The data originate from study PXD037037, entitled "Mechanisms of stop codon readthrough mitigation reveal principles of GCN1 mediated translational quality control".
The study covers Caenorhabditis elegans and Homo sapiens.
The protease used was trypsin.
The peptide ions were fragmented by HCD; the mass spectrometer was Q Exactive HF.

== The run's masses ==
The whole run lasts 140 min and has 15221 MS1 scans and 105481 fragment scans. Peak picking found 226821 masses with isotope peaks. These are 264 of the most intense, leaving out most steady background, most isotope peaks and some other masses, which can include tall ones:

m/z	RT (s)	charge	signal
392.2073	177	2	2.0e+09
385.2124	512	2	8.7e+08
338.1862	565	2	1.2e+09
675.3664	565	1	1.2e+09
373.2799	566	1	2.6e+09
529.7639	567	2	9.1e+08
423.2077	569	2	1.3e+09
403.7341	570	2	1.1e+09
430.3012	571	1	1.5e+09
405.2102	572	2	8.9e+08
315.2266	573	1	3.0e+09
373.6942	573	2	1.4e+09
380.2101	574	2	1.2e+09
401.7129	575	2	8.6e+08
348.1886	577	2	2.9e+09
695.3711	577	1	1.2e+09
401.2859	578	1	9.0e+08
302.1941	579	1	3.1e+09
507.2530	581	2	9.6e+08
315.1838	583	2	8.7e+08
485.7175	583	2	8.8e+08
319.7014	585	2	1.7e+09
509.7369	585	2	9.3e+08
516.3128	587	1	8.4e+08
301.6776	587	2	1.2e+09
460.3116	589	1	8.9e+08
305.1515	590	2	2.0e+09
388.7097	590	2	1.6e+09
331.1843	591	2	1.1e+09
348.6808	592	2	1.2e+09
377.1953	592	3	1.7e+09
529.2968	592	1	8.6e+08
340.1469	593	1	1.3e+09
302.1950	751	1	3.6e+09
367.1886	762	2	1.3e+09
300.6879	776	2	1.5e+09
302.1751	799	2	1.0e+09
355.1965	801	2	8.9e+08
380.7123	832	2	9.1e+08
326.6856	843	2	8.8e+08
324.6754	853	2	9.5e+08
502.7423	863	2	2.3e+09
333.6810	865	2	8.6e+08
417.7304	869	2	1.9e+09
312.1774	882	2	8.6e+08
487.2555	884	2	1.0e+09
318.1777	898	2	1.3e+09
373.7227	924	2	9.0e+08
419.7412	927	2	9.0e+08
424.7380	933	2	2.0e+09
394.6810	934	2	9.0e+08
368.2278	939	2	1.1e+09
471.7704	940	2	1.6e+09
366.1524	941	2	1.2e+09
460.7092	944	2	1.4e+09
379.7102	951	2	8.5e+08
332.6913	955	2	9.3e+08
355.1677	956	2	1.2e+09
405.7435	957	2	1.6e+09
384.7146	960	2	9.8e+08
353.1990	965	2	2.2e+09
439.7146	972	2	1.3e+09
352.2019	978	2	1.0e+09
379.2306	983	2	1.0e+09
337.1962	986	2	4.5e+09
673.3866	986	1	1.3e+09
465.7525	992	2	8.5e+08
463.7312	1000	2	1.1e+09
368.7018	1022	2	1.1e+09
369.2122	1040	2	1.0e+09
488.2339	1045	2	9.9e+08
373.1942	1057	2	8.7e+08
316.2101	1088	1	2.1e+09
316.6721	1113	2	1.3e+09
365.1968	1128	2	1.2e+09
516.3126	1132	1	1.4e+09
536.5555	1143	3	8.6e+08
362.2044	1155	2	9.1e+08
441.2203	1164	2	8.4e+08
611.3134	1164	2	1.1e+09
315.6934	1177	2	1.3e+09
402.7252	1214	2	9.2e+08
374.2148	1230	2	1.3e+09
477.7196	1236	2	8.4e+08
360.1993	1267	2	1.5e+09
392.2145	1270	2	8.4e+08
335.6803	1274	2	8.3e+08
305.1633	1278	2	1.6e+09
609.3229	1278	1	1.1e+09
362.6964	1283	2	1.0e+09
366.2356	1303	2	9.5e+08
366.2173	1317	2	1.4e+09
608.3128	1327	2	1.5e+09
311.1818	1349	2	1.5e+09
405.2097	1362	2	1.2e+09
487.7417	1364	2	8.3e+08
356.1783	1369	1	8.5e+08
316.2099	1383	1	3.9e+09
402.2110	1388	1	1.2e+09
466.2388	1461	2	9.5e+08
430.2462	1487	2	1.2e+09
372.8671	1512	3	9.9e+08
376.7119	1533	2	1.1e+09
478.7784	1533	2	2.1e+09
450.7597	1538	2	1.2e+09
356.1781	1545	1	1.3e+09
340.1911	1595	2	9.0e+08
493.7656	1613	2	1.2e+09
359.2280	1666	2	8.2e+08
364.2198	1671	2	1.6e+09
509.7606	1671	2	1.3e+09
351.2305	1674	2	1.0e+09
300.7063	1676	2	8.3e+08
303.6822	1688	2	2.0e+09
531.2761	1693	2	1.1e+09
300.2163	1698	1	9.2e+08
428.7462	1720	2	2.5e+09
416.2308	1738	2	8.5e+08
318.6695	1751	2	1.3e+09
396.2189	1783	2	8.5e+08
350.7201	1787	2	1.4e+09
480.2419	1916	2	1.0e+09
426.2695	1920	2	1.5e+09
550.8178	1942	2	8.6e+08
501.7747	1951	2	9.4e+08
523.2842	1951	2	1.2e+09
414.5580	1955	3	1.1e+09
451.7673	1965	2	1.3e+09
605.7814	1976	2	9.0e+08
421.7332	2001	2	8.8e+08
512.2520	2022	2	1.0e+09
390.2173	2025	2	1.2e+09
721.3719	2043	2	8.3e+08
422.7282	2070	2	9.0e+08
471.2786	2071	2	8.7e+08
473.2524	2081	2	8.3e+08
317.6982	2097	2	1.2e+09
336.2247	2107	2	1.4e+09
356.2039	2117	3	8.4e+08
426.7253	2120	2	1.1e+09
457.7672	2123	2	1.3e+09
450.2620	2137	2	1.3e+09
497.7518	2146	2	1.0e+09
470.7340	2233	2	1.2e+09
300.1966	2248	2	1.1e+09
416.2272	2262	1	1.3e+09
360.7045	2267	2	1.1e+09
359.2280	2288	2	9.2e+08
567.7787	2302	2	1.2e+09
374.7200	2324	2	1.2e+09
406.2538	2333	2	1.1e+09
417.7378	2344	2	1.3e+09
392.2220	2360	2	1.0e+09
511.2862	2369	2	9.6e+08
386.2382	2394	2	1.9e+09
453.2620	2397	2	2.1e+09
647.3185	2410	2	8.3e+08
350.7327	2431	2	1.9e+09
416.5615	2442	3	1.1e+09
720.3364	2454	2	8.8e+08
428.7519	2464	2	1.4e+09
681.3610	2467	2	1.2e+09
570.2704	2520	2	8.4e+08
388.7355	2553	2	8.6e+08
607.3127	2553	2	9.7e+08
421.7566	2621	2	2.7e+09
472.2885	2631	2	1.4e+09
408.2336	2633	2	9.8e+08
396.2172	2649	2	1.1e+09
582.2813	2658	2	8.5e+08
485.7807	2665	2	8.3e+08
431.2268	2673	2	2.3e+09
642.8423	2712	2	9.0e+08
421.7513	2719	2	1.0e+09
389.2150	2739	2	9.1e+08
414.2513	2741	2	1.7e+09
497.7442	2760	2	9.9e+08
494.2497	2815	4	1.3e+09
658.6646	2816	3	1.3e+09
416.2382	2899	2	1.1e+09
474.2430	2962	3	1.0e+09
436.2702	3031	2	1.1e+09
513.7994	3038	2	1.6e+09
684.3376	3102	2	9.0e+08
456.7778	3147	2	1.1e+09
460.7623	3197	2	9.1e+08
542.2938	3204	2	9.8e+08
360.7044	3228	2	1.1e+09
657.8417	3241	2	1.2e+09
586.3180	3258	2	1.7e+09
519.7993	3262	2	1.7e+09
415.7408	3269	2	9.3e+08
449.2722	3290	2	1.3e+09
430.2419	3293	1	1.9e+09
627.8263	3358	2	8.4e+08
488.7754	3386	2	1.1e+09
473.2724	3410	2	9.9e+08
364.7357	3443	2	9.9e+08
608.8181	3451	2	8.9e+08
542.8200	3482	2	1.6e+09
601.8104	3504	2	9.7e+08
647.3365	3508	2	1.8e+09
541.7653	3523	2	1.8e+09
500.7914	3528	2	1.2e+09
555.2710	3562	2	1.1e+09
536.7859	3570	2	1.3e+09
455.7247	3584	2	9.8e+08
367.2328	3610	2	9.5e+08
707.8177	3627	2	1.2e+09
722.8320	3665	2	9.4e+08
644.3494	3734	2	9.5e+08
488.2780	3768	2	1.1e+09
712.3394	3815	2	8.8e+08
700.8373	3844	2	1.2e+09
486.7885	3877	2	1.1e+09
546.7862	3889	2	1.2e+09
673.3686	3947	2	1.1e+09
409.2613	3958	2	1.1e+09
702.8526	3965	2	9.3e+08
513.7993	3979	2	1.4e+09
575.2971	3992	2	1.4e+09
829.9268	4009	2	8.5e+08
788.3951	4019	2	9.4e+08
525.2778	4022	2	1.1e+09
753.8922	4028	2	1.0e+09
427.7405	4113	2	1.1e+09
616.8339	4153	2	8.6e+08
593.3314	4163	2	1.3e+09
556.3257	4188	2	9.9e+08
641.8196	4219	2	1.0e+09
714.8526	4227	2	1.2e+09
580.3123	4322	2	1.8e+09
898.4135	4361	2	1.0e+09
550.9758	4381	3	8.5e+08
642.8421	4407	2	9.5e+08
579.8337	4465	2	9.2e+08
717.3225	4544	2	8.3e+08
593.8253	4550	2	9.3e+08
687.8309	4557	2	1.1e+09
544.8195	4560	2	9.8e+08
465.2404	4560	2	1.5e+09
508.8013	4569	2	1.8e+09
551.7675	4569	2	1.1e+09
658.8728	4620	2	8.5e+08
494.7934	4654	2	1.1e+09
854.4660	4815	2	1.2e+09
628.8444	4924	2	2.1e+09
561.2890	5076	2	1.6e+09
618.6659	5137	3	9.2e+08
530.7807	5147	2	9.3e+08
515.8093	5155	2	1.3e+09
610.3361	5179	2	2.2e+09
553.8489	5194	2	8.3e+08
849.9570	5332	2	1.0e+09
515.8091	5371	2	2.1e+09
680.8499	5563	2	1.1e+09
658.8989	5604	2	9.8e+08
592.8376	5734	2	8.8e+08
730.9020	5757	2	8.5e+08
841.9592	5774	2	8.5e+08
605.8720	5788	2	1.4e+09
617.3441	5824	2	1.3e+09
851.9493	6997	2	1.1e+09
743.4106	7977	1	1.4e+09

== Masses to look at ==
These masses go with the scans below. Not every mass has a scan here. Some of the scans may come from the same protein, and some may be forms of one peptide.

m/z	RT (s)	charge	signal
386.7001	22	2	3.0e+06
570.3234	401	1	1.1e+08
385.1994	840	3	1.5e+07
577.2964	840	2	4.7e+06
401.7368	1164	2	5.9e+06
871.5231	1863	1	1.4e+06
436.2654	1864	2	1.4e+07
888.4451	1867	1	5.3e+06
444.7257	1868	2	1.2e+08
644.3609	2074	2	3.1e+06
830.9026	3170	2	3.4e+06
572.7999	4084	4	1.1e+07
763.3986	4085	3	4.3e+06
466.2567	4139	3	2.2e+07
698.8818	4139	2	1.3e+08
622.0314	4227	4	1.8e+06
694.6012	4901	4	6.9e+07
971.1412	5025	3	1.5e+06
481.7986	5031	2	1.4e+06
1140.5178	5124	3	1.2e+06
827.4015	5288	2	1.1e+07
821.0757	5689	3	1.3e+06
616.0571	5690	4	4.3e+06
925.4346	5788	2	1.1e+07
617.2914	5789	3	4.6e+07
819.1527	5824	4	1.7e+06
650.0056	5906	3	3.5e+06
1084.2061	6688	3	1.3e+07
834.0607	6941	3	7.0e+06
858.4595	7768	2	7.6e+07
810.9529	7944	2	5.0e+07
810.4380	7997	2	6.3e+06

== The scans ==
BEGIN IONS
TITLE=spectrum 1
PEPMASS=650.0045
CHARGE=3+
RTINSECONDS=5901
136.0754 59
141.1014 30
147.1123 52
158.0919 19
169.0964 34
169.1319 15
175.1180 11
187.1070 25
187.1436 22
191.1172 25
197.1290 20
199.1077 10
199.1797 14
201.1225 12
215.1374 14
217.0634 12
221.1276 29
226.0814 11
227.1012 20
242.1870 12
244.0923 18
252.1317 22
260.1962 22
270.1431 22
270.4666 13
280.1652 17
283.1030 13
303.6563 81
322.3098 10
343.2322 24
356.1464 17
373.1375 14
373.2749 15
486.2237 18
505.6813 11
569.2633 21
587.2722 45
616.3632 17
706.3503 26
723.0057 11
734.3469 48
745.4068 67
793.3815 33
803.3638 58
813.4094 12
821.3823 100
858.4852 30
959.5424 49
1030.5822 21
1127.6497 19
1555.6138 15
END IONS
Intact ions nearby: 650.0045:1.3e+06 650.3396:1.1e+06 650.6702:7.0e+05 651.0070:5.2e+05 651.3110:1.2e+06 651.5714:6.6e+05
What it could be: {"DRDVTFSPATIENELIK": "99%"}
From: Mesencephalic astrocyte-derived neurotrophic factor (MANF, P55145, Homo sapiens)
Peaks accounted for: 147.11 y1 +K, 260.20 y2 +I, 373.27 y3 +L, 187.14 y3 2+, 616.36 y5 +NE, 745.41 y6 +E, 858.49 y7 +I, 959.54 y8 +T, 1030.58 y9 +A, 1127.65 y10 +P, 486.22 b4, 587.27 b5 +T, 734.35 b6 +F, 821.38 b7 +S, 242.19 y2-H2O, 569.26 b5-H2O, 803.36 b7-H2O, 706.35 a6, 793.38 a7, 141.10 internal-PA-CO, 169.10 internal-PA, 197.13 internal-TI-H2O, 201.12 internal-VT, 215.14 internal-TI, 226.08 internal-EN-H2O, 244.09 internal-EN, 252.13 internal-PAT-H2O, 270.14 internal-PAT, 373.14 internal-ENE

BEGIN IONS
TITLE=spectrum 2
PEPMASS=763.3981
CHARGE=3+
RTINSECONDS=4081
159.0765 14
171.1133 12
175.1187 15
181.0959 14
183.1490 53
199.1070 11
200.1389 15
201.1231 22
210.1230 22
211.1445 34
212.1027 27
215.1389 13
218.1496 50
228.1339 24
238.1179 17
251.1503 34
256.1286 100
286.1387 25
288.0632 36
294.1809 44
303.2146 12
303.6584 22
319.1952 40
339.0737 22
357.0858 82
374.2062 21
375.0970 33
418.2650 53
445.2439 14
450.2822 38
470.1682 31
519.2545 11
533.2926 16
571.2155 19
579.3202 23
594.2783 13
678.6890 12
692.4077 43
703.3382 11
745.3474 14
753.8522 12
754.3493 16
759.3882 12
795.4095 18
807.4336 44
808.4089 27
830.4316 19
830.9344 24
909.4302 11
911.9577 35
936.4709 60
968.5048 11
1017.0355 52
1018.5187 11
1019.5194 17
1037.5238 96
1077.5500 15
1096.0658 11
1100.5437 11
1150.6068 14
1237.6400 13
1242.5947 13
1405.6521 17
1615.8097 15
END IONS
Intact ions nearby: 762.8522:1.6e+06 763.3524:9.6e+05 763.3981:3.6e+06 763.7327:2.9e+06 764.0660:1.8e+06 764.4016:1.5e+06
What it could be: {"PGTPLYAAHFRPGQYVDVTAK": "99%"}
From: Large ribosomal subunit protein uL3m (MRPL3, P09001, Homo sapiens)
Peaks accounted for: 218.15 y2 +AK, 319.20 y3 +T, 418.27 y4 +V, 533.29 y5 +D, 1077.55 y10, 759.39 y13 2+ +HFR, 830.43 y15 2+ +AA, 911.96 y16 2+ +Y, 968.50 y17 2+ +L, 1017.04 y18 2+ +P, 1096.07 y20 2+ +GT, 256.13 b3 +PGT, 200.14 y2-H2O, 201.12 y2-NH3, 238.12 b3-H2O, 1037.52 b10-H2O, 228.13 a3, 374.21 internal-PLY, 445.24 internal-PLYA, 830.93 y15 2+ 13C

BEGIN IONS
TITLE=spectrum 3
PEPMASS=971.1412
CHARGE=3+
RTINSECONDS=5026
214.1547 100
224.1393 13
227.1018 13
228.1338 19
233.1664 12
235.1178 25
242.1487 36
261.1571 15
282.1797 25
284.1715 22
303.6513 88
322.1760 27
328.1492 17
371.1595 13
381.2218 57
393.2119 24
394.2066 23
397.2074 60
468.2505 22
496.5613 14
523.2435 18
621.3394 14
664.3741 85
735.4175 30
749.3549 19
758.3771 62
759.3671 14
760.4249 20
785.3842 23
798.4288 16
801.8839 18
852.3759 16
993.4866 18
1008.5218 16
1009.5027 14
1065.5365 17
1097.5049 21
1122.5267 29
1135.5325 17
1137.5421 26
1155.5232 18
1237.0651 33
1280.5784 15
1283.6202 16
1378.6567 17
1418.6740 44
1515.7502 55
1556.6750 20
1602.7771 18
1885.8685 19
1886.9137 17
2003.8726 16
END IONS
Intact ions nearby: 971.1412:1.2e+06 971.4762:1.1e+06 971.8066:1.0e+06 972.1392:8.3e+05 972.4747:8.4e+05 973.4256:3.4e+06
What it could be: {"QLPALDGSLMGPESPPAQEEEAPVSPHK": "90%"}
From: Protein KRI1 homolog (KRI1, Q8N9T8, Homo sapiens)
Peaks accounted for: 284.17 y2 +HK, 381.22 y3 +P, 468.25 y4 +S, 664.37 y6 +PV, 735.42 y7 +A, 993.49 y9 +EE, 1122.53 y10 +E, 1418.67 y13 +PAQ, 1515.75 y14 +P, 758.38 y14 2+, 1602.78 y15 +S, 801.88 y15 2+, 1885.87 y18 +GPE, 1137.54 y22 2+, 242.15 b2 +QL, 749.35 y14-H2O 2+, 224.14 b2-H2O, 322.18 b3-NH3, 393.21 b4-NH3, 1008.52 b10-H2O, 1009.50 b10-NH3, 1065.54 b11-H2O, 1378.66 b14-H2O, 214.15 a2, 227.10 internal-PE, 235.12 internal-PH, 282.18 internal-LPA, 394.21 internal-PPAQ, 397.21 internal-PALD

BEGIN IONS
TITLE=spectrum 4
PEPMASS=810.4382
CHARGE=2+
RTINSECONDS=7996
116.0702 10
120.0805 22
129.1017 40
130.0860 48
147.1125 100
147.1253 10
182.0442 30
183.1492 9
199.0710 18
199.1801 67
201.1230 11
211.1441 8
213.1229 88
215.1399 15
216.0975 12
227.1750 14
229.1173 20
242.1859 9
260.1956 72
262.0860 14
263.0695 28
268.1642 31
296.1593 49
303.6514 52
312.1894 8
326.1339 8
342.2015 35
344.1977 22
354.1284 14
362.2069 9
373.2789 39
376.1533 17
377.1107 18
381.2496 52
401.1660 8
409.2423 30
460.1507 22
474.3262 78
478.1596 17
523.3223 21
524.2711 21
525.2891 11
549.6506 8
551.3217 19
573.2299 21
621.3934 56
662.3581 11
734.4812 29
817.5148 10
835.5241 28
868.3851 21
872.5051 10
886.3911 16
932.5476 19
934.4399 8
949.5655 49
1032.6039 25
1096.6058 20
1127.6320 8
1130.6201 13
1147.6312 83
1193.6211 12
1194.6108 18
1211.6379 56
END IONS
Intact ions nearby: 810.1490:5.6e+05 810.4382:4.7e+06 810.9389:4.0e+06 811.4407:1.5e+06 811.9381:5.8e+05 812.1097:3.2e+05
What it could be: {"[Gln->pyro-Glu]-QALIDM[Oxidation]NTLFTLLK": "99%"}
From: Iron-sulfur clusters transporter ABCB7, mitochondrial (ABCB7, O75027, Homo sapiens)
Peaks accounted for: 147.11 y1 +K, 260.20 y2 +L, 373.28 y3 +L, 474.33 y4 +T, 621.39 y5 +F, 734.48 y6 +L, 835.52 y7 +T, 949.57 y8 +N, 1096.61 y9 +M[Oxidation], 1211.64 y10 +D, 296.16 b3 +[Gln->pyro-Glu]-QAL, 409.24 b4 +I, 524.27 b5 +D, 886.39 b8 +M[Oxidation]NT, 129.10 y1-H2O, 130.09 y1-NH3, 242.19 y2-H2O, 817.51 y7-H2O, 932.55 y8-NH3, 1032.60 y9-CH4SO, 1147.63 y10-CH4SO, 1193.62 y10-H2O, 1194.61 y10-NH3, 868.39 b8-H2O, 268.16 a3, 381.25 a4, 199.18 internal-LI-CO, 201.12 internal-ID-CO, 215.14 internal-TL, 216.10 internal-NT, 227.18 internal-LI, 229.12 internal-ID, 262.09 internal-M[Oxidation]N, 263.07 internal-DM[Oxidation], 342.20 internal-LID, 344.20 internal-TLF-H2O, 362.21 internal-TLF, 376.15 internal-IDM[Oxidation], 377.11 internal-DM[Oxidation]N, 478.16 internal-DM[Oxidation]NT, 120.08 immonium F

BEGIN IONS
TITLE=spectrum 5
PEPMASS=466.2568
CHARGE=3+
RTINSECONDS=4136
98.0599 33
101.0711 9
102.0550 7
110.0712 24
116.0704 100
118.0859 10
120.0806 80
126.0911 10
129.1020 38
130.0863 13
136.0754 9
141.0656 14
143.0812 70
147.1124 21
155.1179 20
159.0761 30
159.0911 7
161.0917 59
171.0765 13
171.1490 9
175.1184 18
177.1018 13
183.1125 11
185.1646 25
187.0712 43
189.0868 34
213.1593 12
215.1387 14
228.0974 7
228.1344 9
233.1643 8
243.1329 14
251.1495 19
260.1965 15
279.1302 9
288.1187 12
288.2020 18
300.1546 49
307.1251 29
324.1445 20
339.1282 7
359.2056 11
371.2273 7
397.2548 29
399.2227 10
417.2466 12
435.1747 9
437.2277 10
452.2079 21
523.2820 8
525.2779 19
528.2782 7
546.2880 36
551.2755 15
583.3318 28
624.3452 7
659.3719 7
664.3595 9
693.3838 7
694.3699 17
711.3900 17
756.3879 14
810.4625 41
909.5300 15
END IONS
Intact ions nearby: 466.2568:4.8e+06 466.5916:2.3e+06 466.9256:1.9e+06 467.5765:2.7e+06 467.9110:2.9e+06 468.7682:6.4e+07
What it could be: {"STGELVVQWHLK": "99%"}
From: Large ribosomal subunit protein uL30m (MRPL30, Q8TCC3, Homo sapiens)
Peaks accounted for: 147.11 y1 +K, 260.20 y2 +L, 397.25 y3 +H, 583.33 y4 +W, 711.39 y5 +Q, 810.46 y6 +V, 909.53 y7 +V, 189.09 b2 +ST, 129.10 y1-H2O, 130.09 y1-NH3, 694.37 y5-NH3, 171.08 b2-H2O, 228.10 b3-H2O, 161.09 a2, 288.12 internal-TGE, 300.15 internal-GEL, 399.22 internal-GELV, 437.23 internal-WHL, 551.28 internal-VQWH, 101.07 immonium Q, 102.06 immonium E, 110.07 immonium H, 159.09 immonium W

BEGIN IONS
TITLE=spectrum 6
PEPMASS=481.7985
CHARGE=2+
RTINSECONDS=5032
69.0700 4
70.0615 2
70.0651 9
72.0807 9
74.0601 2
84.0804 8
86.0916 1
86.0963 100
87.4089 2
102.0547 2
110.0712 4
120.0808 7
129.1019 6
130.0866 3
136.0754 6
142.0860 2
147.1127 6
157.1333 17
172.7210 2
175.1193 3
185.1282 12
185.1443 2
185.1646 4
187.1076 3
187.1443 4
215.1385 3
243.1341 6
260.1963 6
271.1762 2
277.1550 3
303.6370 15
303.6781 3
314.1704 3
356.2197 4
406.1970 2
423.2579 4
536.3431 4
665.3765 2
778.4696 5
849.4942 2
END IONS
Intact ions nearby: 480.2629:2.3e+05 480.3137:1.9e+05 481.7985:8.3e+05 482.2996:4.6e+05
What it could be: {"IAIEIYLK": "99%"}
From: N-alpha-acetyltransferase 15, NatA auxiliary subunit (NAA15, Q9BXJ9, Homo sapiens)
Peaks accounted for: 147.11 y1 +K, 260.20 y2 +L, 423.26 y3 +Y, 536.34 y4 +I, 778.47 y6 +IE, 185.13 b2 +IA, 129.10 y1-H2O, 130.09 y1-NH3, 157.13 a2, 215.14 internal-IE-CO, 243.13 internal-IE, 277.16 internal-IY, 314.17 internal-AIE, 356.22 internal-IEI, 406.20 internal-EIY, 84.08 immonium K-NH3, 86.10 immonium L/I, 102.05 immonium E, 136.08 immonium Y

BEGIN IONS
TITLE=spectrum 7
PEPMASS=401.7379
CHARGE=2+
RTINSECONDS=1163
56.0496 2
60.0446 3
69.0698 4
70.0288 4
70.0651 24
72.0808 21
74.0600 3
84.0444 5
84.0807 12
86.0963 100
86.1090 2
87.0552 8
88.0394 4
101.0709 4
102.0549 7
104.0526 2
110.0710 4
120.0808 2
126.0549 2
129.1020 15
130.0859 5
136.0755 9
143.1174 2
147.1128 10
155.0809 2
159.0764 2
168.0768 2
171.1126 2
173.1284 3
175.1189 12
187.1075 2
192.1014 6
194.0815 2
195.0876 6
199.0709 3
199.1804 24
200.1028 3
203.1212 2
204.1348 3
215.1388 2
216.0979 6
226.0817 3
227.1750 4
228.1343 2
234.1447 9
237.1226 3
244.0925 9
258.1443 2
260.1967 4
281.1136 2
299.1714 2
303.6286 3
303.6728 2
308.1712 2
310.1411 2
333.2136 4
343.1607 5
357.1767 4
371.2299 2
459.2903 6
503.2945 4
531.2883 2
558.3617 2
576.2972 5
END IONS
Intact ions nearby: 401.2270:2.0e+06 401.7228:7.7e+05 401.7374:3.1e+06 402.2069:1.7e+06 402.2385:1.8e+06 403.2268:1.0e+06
What it could be: {"IINEVSK": "85%", "something else": "15%"}
From: Mesencephalic astrocyte-derived neurotrophic factor (MANF, P55145, Homo sapiens)
Peaks accounted for: 147.11 y1 +K, 234.14 y2 +S, 333.21 y3 +V, 576.30 y5 +NE, 227.18 b2 +II, 129.10 y1-H2O, 130.09 y1-NH3, 199.18 a2, 187.11 internal-VS, 216.10 internal-NE-CO, 226.08 internal-NE-H2O, 228.13 internal-IN, 244.09 internal-NE, 343.16 internal-NEV, 357.18 internal-INE, 60.04 immonium S, 72.08 immonium V, 84.04 immonium E-H2O, 84.08 immonium K-NH3, 86.10 immonium L/I, 87.06 immonium N, 102.05 immonium E

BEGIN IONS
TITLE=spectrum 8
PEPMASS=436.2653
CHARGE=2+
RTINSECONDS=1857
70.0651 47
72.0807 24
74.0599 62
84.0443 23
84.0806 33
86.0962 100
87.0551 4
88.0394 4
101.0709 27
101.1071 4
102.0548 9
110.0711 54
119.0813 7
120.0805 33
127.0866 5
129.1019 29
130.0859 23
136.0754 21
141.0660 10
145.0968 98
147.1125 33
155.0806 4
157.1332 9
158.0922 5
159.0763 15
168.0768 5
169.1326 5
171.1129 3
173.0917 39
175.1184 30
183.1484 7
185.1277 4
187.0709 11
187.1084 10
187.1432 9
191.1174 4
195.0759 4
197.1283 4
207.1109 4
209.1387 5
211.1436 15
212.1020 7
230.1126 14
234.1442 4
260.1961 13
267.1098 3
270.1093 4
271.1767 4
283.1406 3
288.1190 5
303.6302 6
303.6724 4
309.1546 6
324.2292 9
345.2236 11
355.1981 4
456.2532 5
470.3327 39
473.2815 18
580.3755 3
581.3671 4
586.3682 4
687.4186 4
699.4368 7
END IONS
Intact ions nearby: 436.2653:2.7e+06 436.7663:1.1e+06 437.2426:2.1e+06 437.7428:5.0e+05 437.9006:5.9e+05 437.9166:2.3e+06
What it could be: {"TATQPLLK": "95%"}
From: Solute carrier family 12 member 2 (SLC12A2, P55011, Homo sapiens)
Peaks accounted for: 147.11 y1 +K, 260.20 y2 +L, 470.33 y4 +PL, 699.44 y6 +TQ, 173.09 b2 +TA, 129.10 y1-H2O, 130.09 y1-NH3, 581.37 y5-NH3, 155.08 b2-H2O, 74.06 a1, 145.10 a2, 183.15 internal-PL-CO, 211.14 internal-PL, 212.10 internal-TQ-H2O, 230.11 internal-TQ, 324.23 internal-PLL, 70.07 immonium P, 84.04 immonium Q-NH3, 84.08 immonium K-NH3, 86.10 immonium L/I, 101.07 immonium Q, 101.11 immonium K

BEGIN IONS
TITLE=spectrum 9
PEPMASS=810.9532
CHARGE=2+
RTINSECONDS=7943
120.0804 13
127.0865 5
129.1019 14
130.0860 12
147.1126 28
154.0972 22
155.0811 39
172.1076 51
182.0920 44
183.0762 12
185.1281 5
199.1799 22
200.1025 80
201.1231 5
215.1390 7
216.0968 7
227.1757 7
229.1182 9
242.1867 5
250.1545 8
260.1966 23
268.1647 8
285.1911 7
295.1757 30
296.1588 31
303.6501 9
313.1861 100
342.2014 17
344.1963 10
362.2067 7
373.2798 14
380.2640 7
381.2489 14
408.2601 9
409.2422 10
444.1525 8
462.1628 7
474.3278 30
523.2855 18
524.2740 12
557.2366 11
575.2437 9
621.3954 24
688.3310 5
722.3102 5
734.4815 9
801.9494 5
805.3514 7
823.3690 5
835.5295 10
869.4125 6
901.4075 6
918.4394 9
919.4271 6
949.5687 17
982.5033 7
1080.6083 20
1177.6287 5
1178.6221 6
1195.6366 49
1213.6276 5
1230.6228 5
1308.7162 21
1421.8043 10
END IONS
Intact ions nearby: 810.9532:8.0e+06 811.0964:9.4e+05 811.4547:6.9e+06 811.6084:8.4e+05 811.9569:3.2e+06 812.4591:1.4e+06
Compared with scan 4, the neutral mass is about 1.03 Da heavier. Shared peaks include that scan's y1, y2, y3, y4, y5, y6, y7 and y8.
What it could be: {"QALIDMNTLFTLLK": "99%"}
From: Iron-sulfur clusters transporter ABCB7, mitochondrial (ABCB7, O75027, Homo sapiens)
Peaks accounted for: 147.11 y1 +K, 260.20 y2 +L, 373.28 y3 +L, 474.33 y4 +T, 621.40 y5 +F, 734.48 y6 +L, 835.53 y7 +T, 949.57 y8 +N, 1080.61 y9 +M, 1195.64 y10 +D, 1308.72 y11 +I, 1421.80 y12 +L, 200.10 b2 +QA, 313.19 b3 +L, 129.10 y1-H2O, 130.09 y1-NH3, 242.19 y2-H2O, 1177.63 y10-H2O, 182.09 b2-H2O, 183.08 b2-NH3, 295.18 b3-H2O, 296.16 b3-NH3, 408.26 b4-H2O, 409.24 b4-NH3, 523.29 b5-H2O, 524.27 b5-NH3, 869.41 b8-H2O, 982.50 b9-H2O, 1230.62 b11-H2O, 172.11 a2, 285.19 a3, 801.95 precursor-H2O 2+, 185.13 internal-AL, 199.18 internal-LI-CO, 201.12 internal-ID-CO, 215.14 internal-TL, 216.10 internal-NT, 227.18 internal-LI, 229.12 internal-ID, 342.20 internal-LID, 344.20 internal-TLF-H2O, 362.21 internal-TLF, 462.16 internal-DMNT, 120.08 immonium F, 1178.62 y10-H2O 13C

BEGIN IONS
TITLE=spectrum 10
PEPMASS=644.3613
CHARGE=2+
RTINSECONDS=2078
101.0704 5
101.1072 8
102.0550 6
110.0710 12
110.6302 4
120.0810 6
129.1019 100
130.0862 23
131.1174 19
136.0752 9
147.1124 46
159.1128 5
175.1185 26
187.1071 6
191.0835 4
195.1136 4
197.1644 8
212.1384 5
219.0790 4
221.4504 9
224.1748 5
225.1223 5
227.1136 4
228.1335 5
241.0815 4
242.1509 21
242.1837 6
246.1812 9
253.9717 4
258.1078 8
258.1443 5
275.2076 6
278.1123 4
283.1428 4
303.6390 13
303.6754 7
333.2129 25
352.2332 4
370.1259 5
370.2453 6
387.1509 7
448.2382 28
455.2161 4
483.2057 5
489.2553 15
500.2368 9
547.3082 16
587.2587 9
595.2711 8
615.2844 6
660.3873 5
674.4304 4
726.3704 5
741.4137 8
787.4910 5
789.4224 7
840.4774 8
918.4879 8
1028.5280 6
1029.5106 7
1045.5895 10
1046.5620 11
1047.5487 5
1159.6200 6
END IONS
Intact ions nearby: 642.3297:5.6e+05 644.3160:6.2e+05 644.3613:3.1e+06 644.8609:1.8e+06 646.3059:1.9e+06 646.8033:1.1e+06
What it could be: {"KLQEEIVN[Deamidated]SVK": "99%"}
From: Iron-sulfur clusters transporter ABCB7, mitochondrial (ABCB7, O75027, Homo sapiens)
Peaks accounted for: 147.11 y1 +K, 246.18 y2 +V, 333.21 y3 +S, 448.24 y4 +N[Deamidated], 547.31 y5 +V, 660.39 y6 +I, 789.42 y7 +E, 918.49 y8 +E, 1159.62 y10 +LQ, 242.18 b2 +KL, 370.25 b3 +Q, 741.41 b6 +EEI, 840.48 b7 +V, 129.10 y1-H2O, 130.09 y1-NH3, 1028.53 y9-H2O, 1029.51 y9-NH3, 224.17 b2-H2O, 352.23 b3-H2O, 101.11 a1, 387.15 internal-QEE, 500.24 internal-LQEE, 101.07 immonium Q, 102.06 immonium E

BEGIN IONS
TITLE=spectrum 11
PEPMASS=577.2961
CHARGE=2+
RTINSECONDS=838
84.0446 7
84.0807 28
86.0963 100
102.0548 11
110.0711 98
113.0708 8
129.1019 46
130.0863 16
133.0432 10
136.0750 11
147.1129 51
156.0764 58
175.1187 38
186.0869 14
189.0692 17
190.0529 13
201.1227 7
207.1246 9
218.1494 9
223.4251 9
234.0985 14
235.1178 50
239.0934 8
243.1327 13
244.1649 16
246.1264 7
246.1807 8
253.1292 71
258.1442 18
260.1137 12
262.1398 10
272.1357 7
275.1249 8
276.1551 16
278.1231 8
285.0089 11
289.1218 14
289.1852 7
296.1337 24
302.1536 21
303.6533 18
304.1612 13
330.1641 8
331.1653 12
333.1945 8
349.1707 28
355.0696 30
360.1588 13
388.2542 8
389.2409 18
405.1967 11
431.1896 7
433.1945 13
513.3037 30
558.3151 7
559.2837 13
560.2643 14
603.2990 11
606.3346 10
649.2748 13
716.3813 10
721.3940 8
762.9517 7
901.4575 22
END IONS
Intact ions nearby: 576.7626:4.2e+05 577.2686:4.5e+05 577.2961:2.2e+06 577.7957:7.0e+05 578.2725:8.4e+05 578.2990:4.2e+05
What it could be: {"GTHHGLLANPH": "98%"}
From: Iron-sulfur clusters transporter ABCB7, mitochondrial (ABCB7, O75027, Homo sapiens)
Peaks accounted for: 156.08 y1 +H, 253.13 y2 +P, 276.16 y5 2+ +LAN, 721.39 y7 +GL, 296.13 b3 +GTH, 433.19 b4 +H, 603.30 b6 +GL, 302.15 b6 2+, 716.38 b7 +L, 901.46 b9 +AN, 235.12 y2-H2O, 278.12 b3-H2O, 405.20 a4, 86.10 immonium L/I, 110.07 immonium H

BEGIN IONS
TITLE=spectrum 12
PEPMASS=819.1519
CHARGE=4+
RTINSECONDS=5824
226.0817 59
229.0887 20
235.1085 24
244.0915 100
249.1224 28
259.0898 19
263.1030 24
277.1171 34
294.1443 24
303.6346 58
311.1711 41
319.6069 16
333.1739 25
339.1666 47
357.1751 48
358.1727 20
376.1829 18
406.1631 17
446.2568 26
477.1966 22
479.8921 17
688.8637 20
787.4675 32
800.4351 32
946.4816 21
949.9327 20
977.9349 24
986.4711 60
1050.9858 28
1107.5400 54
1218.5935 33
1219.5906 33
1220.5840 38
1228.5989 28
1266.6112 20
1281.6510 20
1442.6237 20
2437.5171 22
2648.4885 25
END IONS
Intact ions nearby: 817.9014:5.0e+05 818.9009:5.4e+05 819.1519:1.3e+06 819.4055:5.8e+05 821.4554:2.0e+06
What it could be: {"ENIIAFEEIIEPYRLHEDDKEQDIADK isolated at M+1": "90%"}
From: Solute carrier family 12 member 2 (SLC12A2, P55011, Homo sapiens)
Peaks accounted for: 333.17 y3 +ADK, 446.26 y4 +I, 946.48 y8, 1442.62 y12, 986.47 y16 2+, 1050.99 y17 2+ +E, 1107.54 y18 2+ +I, 1228.60 y20 2+ +EI, 244.09 b2 +EN, 357.18 b3 +I, 226.08 b2-H2O, 339.17 b3-H2O, 1219.59 b20-NH3 2+, 249.12 internal-FE-CO, 259.09 internal-EE, 277.12 internal-FE, 477.20 internal-AFEE

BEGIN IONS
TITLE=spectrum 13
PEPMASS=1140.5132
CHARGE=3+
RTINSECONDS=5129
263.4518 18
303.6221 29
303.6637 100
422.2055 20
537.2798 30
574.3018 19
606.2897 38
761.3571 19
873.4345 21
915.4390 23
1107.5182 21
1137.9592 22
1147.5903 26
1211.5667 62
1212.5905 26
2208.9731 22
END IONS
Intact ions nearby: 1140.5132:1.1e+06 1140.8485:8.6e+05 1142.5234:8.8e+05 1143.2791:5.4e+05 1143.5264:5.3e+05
What it could be: {"KVTGNEMLGLEEGDLEDDFDPAQHDQLM[Oxidation]QK isolated at M+1": "55%", "KVTGN[Deamidated]EMLGLEEGDLEDDFDPAQHDQLM[Oxidation]QK": "5%", "something else": "40%"}
From: Protein KRI1 homolog (KRI1, Q8N9T8, Homo sapiens), if the peptide is right
Peaks accounted for (first sequence): 422.21 y3 +M[Oxidation]QK, 915.44 y7, 1211.57 y10 +PAQ, 606.29 y10 2+, 873.43 b8, 761.36 y6-NH3

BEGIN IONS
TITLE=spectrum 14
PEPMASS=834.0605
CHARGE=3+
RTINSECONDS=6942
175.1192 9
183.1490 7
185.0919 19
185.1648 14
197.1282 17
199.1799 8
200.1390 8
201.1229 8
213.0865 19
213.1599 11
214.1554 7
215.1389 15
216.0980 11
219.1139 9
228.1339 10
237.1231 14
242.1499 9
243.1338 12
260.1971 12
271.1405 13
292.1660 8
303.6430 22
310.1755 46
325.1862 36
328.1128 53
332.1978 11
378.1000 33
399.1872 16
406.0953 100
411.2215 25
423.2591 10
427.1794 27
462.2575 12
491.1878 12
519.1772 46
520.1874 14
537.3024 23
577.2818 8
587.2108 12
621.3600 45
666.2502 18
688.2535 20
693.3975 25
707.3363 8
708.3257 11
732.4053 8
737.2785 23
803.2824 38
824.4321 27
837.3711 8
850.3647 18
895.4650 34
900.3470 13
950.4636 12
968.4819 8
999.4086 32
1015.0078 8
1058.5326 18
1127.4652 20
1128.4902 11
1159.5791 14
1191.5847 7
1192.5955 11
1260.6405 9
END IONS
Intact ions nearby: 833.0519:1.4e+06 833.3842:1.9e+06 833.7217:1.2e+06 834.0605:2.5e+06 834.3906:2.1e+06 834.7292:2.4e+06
What it could be: {"DPDVC[Carbamidomethyl]TDPVQLTTYAMGVNIYK": "99%"}
From: Large ribosomal subunit protein mL54 (MRPL54, Q6P161, Homo sapiens)
Peaks accounted for: 310.18 y2 +YK, 423.26 y3 +I, 537.30 y4 +N, 693.40 y6 +GV, 824.43 y7 +M, 895.47 y8 +A, 1058.53 y9 +Y, 1159.58 y10 +T, 213.09 b2 +DP, 328.11 b3 +D, 427.18 b4 +V, 587.21 b5 +C[Carbamidomethyl], 688.25 b6 +T, 803.28 b7 +D, 900.35 b8 +P, 999.41 b9 +V, 1127.47 b10 +Q, 292.17 y2-H2O, 185.09 a2, 399.19 a4, 271.14 internal-GVN, 325.19 internal-PVQ

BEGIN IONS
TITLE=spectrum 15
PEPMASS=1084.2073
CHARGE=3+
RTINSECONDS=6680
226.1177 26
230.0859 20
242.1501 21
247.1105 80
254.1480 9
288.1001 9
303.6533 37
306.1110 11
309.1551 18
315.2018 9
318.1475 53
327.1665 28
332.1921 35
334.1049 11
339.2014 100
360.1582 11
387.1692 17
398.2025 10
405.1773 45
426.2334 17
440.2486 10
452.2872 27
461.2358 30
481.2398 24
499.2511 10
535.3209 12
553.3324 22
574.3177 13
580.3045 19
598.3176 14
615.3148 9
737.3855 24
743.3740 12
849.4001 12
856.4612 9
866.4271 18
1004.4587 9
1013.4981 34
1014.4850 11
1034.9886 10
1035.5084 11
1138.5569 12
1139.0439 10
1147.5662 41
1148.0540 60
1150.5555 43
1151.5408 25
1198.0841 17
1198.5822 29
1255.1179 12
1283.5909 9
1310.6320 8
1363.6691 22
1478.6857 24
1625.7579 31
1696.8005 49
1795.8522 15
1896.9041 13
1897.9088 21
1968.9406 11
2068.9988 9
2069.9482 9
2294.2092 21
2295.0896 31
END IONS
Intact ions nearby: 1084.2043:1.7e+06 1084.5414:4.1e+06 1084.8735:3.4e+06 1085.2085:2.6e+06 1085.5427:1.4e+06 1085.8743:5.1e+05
What it could be: {"VM[Oxidation]ASPLQITPQTATVAFDNVHFEYIEGQK": "99%"}
From: Iron-sulfur clusters transporter ABCB7, mitochondrial (ABCB7, O75027, Homo sapiens)
Peaks accounted for: 332.19 y3 +GQK, 461.24 y4 +E, 574.32 y5 +I, 737.39 y6 +Y, 866.43 y7 +E, 1013.50 y8 +F, 1150.56 y9 +H, 1363.67 y11 +NV, 1478.69 y12 +D, 1625.76 y13 +F, 1696.80 y14 +A, 1795.85 y15 +V, 1896.90 y16 +T, 2069.00 y18 +TA, 1034.99 y18 2+, 1147.57 y20 2+ +PQ, 1198.08 y21 2+ +T, 247.11 b2 +VM[Oxidation], 318.15 b3 +A, 405.18 b4 +S, 615.31 b6 +PL, 743.37 b7 +Q, 856.46 b8 +I, 849.40 y7-NH3, 1138.56 y20-H2O 2+, 1139.04 y20-NH3 2+, 254.15 b3-CH4SO, 387.17 b4-H2O, 226.12 internal-PQ, 242.15 internal-LQ, 288.10 internal-M[Oxidation]AS-H2O, 306.11 internal-M[Oxidation]AS, 309.16 internal-TPQ-H2O, 327.17 internal-TPQ, 339.20 internal-PLQ, 398.20 internal-PQTA, 426.23 internal-SPLQ, 440.25 internal-QITP, 452.29 internal-PLQI, 499.25 internal-PQTAT, 553.33 internal-PLQIT, 598.32 internal-PQTATV, 1198.58 y21 2+ 13C, 1897.91 y16 13C

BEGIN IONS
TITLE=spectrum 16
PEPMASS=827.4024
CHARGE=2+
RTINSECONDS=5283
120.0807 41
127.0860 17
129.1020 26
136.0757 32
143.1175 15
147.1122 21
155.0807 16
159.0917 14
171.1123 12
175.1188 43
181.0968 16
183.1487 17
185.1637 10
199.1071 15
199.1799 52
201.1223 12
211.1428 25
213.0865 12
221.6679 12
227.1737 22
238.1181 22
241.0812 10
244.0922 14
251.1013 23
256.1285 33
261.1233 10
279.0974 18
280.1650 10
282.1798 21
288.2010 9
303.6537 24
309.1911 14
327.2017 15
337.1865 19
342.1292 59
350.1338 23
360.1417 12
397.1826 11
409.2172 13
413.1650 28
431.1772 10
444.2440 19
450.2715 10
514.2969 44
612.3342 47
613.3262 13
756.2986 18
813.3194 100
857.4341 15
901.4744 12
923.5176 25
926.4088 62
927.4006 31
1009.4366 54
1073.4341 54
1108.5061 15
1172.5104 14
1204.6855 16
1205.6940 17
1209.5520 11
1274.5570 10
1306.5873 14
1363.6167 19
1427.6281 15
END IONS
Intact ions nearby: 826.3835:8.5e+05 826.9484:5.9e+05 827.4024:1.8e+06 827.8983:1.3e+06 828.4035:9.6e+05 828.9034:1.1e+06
What it could be: no reliable match

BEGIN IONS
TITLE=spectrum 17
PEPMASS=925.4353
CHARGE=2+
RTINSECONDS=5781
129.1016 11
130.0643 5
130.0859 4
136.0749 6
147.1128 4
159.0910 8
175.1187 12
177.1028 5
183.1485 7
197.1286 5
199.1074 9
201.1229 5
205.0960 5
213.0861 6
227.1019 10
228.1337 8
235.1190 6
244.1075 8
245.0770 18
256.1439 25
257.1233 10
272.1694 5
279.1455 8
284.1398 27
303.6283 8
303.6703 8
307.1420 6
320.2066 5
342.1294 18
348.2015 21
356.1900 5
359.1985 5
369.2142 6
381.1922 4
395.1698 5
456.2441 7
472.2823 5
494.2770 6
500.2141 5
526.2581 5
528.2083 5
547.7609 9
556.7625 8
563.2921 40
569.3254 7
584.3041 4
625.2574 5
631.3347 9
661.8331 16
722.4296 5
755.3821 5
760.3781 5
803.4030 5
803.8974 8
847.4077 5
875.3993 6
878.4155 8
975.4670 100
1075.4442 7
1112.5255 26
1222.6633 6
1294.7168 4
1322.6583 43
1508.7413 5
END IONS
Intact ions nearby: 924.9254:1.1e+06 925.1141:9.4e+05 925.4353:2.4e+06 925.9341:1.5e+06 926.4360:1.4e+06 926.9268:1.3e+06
What it could be: {"DEPWPIHPWEPGSFR": "99%"}
From: Large ribosomal subunit protein uL3m (MRPL3, P09001, Homo sapiens)
Peaks accounted for: 175.12 y1 +R, 563.29 y5, 878.42 y7 +WE, 975.47 y8 +P, 1112.53 y9 +H, 556.76 y9 2+, 1322.66 y11 +PI, 661.83 y11 2+, 1508.74 y12 +W, 803.40 y13 2+ +P, 245.08 b2 +DE, 342.13 b3 +P, 528.21 b4 +W, 625.26 b5 +P, 875.40 b7 +IH, 547.76 y9-H2O 2+, 500.21 a4, 847.41 a7, 199.11 internal-EP-CO, 227.10 internal-EP, 235.12 internal-HP, 256.14 internal-PW-CO, 284.14 internal-PW, 348.20 internal-PIH, 381.19 internal-PWP, 494.28 internal-PWPI, 631.33 internal-PWPIH, 760.38 internal-PIHPWE, 159.09 immonium W, 803.90 y13 2+ 13C

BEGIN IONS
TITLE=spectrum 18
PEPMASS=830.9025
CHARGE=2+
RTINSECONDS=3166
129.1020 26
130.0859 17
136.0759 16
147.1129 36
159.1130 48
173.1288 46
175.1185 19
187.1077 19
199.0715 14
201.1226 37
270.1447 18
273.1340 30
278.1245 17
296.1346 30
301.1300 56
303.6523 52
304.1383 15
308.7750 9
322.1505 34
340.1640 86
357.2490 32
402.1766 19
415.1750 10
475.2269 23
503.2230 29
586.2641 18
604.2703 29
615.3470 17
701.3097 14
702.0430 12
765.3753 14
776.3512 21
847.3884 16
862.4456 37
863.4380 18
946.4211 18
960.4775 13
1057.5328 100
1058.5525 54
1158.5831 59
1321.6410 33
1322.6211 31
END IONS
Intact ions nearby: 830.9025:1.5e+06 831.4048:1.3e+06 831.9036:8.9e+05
What it could be: {"TTHYTPLAC[Carbamidomethyl]GSN[Deamidated]PLK": "50%", "something else": "50%"}
From: H/ACA ribonucleoprotein complex subunit DKC1 (DKC1, O60832, Homo sapiens), if the peptide is right
Peaks accounted for: 147.11 y1 +K, 357.25 y3 +PL, 776.35 y7, 847.39 y8 +A, 960.48 y9 +L, 1057.53 y10 +P, 1158.58 y11 +T, 1321.64 y12 +Y, 340.16 b3 +TTH, 503.22 b4 +Y, 604.27 b5 +T, 701.31 b13 2+, 129.10 y1-H2O, 130.09 y1-NH3, 322.15 b3-H2O, 586.26 b5-H2O, 475.23 a4, 273.13 internal-HY-CO, 301.13 internal-HY, 402.18 internal-THY, 136.08 immonium Y

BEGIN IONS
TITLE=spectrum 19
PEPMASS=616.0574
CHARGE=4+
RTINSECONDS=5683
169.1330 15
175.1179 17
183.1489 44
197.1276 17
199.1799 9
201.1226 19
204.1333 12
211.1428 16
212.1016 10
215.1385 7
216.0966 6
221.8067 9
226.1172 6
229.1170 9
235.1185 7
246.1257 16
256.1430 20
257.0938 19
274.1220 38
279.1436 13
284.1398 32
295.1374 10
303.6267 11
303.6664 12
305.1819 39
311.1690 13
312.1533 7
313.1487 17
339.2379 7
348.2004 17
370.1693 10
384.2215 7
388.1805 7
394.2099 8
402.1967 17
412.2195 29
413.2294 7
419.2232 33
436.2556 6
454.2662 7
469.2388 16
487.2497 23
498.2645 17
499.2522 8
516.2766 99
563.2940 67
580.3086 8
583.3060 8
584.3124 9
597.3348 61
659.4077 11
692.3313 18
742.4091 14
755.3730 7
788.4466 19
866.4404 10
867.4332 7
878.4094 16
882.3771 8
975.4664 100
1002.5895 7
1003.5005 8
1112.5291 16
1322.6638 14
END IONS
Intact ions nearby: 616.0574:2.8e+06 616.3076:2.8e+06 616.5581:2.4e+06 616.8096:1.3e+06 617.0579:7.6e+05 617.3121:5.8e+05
Compared with scan 17, this peptide measures about 611.34 Da heavier. Recurring here: scan 17's y1, y5, y7, y8, y9 and y11.
What it could be: {"LC[Carbamidomethyl]PLKDEPWPIHPWEPGSFR": "90%"}
From: Large ribosomal subunit protein uL3m (MRPL3, P09001, Homo sapiens)
Peaks accounted for: 175.12 y1 +R, 563.29 y5, 692.33 y6 +E, 878.41 y7 +W, 975.47 y8 +P, 1112.53 y9 +H, 1322.66 y11 +PI, 274.12 b2 +LC[Carbamidomethyl], 246.13 a2, 339.24 internal-PLK, 348.20 internal-PIH, 454.27 internal-PLKD, 583.31 internal-PLKDE

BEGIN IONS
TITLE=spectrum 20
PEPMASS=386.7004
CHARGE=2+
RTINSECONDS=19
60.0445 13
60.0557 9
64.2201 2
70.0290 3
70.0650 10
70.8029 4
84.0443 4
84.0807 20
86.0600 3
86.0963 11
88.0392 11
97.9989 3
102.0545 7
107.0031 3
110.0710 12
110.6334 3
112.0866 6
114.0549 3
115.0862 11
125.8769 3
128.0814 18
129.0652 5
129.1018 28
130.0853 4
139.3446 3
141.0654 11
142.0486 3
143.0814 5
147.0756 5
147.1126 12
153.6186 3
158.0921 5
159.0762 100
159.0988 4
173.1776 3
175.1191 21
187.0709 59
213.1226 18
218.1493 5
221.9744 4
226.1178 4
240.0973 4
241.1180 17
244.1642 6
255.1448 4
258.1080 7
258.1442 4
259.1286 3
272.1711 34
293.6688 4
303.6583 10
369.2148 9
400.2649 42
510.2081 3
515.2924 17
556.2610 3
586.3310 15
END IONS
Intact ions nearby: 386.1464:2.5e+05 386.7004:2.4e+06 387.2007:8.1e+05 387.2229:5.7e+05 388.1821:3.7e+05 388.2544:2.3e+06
What it could be: {"DAADKPR": "98%"}
From: Chromobox protein homolog 3 (CBX3, Q13185, Homo sapiens)
Peaks accounted for: 175.12 y1 +R, 272.17 y2 +P, 400.26 y3 +K, 515.29 y4 +D, 586.33 y5 +A, 293.67 y5 2+, 187.07 b2 +DA, 258.11 b3 +A, 158.09 y1-NH3, 255.14 y2-NH3, 240.10 b3-H2O, 88.04 a1, 159.08 a2, 115.09 internal-AA-CO, 143.08 internal-AA, 70.07 immonium P, 84.08 immonium K-NH3, 112.09 immonium R-NH3

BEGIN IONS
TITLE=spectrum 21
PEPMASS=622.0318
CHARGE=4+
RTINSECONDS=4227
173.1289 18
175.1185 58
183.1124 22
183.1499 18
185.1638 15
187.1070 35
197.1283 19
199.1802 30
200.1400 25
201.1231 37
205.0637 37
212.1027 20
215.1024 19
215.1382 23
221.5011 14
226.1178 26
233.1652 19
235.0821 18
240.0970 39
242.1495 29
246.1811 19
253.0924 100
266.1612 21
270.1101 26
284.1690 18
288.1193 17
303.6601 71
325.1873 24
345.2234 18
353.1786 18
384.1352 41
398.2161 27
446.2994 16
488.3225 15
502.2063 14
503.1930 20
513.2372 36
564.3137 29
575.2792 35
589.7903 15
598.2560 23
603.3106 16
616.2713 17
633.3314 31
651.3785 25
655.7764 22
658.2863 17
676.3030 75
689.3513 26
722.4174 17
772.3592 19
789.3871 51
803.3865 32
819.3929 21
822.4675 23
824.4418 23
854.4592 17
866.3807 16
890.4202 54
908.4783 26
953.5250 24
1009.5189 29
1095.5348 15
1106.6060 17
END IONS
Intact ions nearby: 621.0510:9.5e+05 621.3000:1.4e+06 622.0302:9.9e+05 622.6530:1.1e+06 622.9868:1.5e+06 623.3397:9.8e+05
What it could be: {"DHMVTM[Oxidation]HDVLDAQWLYDNHK isolated at M+1": "85%", "something else": "15%"}
From: H/ACA ribonucleoprotein complex subunit DKC1 (DKC1, O60832, Homo sapiens)
Peaks accounted for: 284.17 y2 +HK, 398.22 y3 +N, 513.24 y4 +D, 676.30 y5 +Y, 789.39 y6 +L, 253.09 b2 +DH, 384.14 b3 +M, 598.26 b10 2+, 655.78 b11 2+ +D, 266.16 y2-H2O, 658.29 y5-H2O, 772.36 y6-NH3, 235.08 b2-H2O

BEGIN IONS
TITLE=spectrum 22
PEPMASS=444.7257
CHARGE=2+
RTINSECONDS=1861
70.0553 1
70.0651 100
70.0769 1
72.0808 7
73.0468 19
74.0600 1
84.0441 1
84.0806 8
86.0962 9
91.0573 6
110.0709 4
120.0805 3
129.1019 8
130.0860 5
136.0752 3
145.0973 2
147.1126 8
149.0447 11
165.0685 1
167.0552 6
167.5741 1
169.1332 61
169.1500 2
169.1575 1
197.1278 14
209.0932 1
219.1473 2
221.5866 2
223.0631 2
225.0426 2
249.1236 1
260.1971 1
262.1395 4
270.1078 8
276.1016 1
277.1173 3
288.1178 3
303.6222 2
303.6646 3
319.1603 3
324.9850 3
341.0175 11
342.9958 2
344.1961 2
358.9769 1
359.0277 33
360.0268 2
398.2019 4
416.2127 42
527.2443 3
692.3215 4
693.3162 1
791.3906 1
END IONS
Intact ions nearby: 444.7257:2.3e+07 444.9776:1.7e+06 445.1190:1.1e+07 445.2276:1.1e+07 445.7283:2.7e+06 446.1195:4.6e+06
What it could be: {"PVFEPGDK": "99%"}
From: Protein KRI1 homolog (KRI1, Q8N9T8, Homo sapiens)
Peaks accounted for: 147.11 y1 +K, 262.14 y2 +D, 319.16 y3 +G, 416.21 y4 +P, 692.32 y6 +FE, 791.39 y7 +V, 197.13 b2 +PV, 344.20 b3 +F, 129.10 y1-H2O, 130.09 y1-NH3, 398.20 y4-H2O, 527.24 y5-H2O, 169.13 a2, 249.12 internal-FE-CO, 270.11 internal-PGD, 277.12 internal-FE, 70.07 immonium P, 72.08 immonium V, 84.04 immonium E-H2O, 84.08 immonium K-NH3, 120.08 immonium F

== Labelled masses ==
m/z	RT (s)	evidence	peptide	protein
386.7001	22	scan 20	DAADKPR	CBX3
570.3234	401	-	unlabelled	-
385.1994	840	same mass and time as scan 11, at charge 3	GTHHGLLANPH	ABCB7
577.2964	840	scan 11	GTHHGLLANPH	ABCB7
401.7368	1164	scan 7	IINEVSK	MANF
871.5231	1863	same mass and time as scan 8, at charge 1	TATQPLLK	SLC12A2
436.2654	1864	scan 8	TATQPLLK	SLC12A2
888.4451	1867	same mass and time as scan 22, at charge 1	PVFEPGDK	KRI1
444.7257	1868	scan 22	PVFEPGDK	KRI1
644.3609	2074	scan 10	KLQEEIVN[Deamidated]SVK	ABCB7
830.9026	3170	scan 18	TTHYTPLAC[Carbamidomethyl]GSN[Deamidated]PLK (only a guess)	DKC1, if the peptide is right
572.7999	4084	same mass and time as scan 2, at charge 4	PGTPLYAAHFRPGQYVDVTAK	MRPL3
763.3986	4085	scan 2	PGTPLYAAHFRPGQYVDVTAK	MRPL3
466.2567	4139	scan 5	STGELVVQWHLK	MRPL30
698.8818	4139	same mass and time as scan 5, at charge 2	STGELVVQWHLK	MRPL30
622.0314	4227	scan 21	DHMVTM[Oxidation]HDVLDAQWLYDNHK isolated at M+1	DKC1
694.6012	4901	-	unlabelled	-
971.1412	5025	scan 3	QLPALDGSLMGPESPPAQEEEAPVSPHK	KRI1
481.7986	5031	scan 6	IAIEIYLK	NAA15
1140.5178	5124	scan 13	KVTGNEMLGLEEGDLEDDFDPAQHDQLM[Oxidation]QK isolated at M+1 (uncertain)	KRI1, if the peptide is right
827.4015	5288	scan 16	unlabelled	-
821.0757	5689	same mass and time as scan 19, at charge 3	LC[Carbamidomethyl]PLKDEPWPIHPWEPGSFR	MRPL3
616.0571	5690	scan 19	LC[Carbamidomethyl]PLKDEPWPIHPWEPGSFR	MRPL3
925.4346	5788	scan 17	DEPWPIHPWEPGSFR	MRPL3
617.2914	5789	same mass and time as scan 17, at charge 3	DEPWPIHPWEPGSFR	MRPL3
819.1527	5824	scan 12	ENIIAFEEIIEPYRLHEDDKEQDIADK isolated at M+1	SLC12A2
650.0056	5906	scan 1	DRDVTFSPATIENELIK	MANF
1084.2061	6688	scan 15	VM[Oxidation]ASPLQITPQTATVAFDNVHFEYIEGQK	ABCB7
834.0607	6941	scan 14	DPDVC[Carbamidomethyl]TDPVQLTTYAMGVNIYK	MRPL54
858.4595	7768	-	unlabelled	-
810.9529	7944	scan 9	QALIDMNTLFTLLK	ABCB7
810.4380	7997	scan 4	[Gln->pyro-Glu]-QALIDM[Oxidation]NTLFTLLK	ABCB7

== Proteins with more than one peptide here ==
- Scans 1 and 7: 2 peptides of Mesencephalic astrocyte-derived neurotrophic factor (MANF, P55145, Homo sapiens). These scans cover residues 46-62 and 88-94 of its 182 residues.
- Scans 2, 17 and 19: 3 peptides of Large ribosomal subunit protein uL3m (MRPL3, P09001, Homo sapiens). These scans cover residues 77-96 and 189-209 of its 348 residues.
- Scans 3 and 22: 2 peptides of Protein KRI1 homolog (KRI1, Q8N9T8, Homo sapiens). These scans cover residues 491-498 and 615-642 of its 703 residues. Scan 13 may belong here too.
- Scans 4, 9, 10, 11 and 15: 4 peptides of Iron-sulfur clusters transporter ABCB7, mitochondrial (ABCB7, O75027, Homo sapiens). These scans cover residues 436-449, 458-486, 688-698 and 735-745 of its 752 residues.
- Scans 8 and 12: 2 peptides of Solute carrier family 12 member 2 (SLC12A2, P55011, Homo sapiens). These scans cover residues 984-991 and 1099-1125 of its 1212 residues.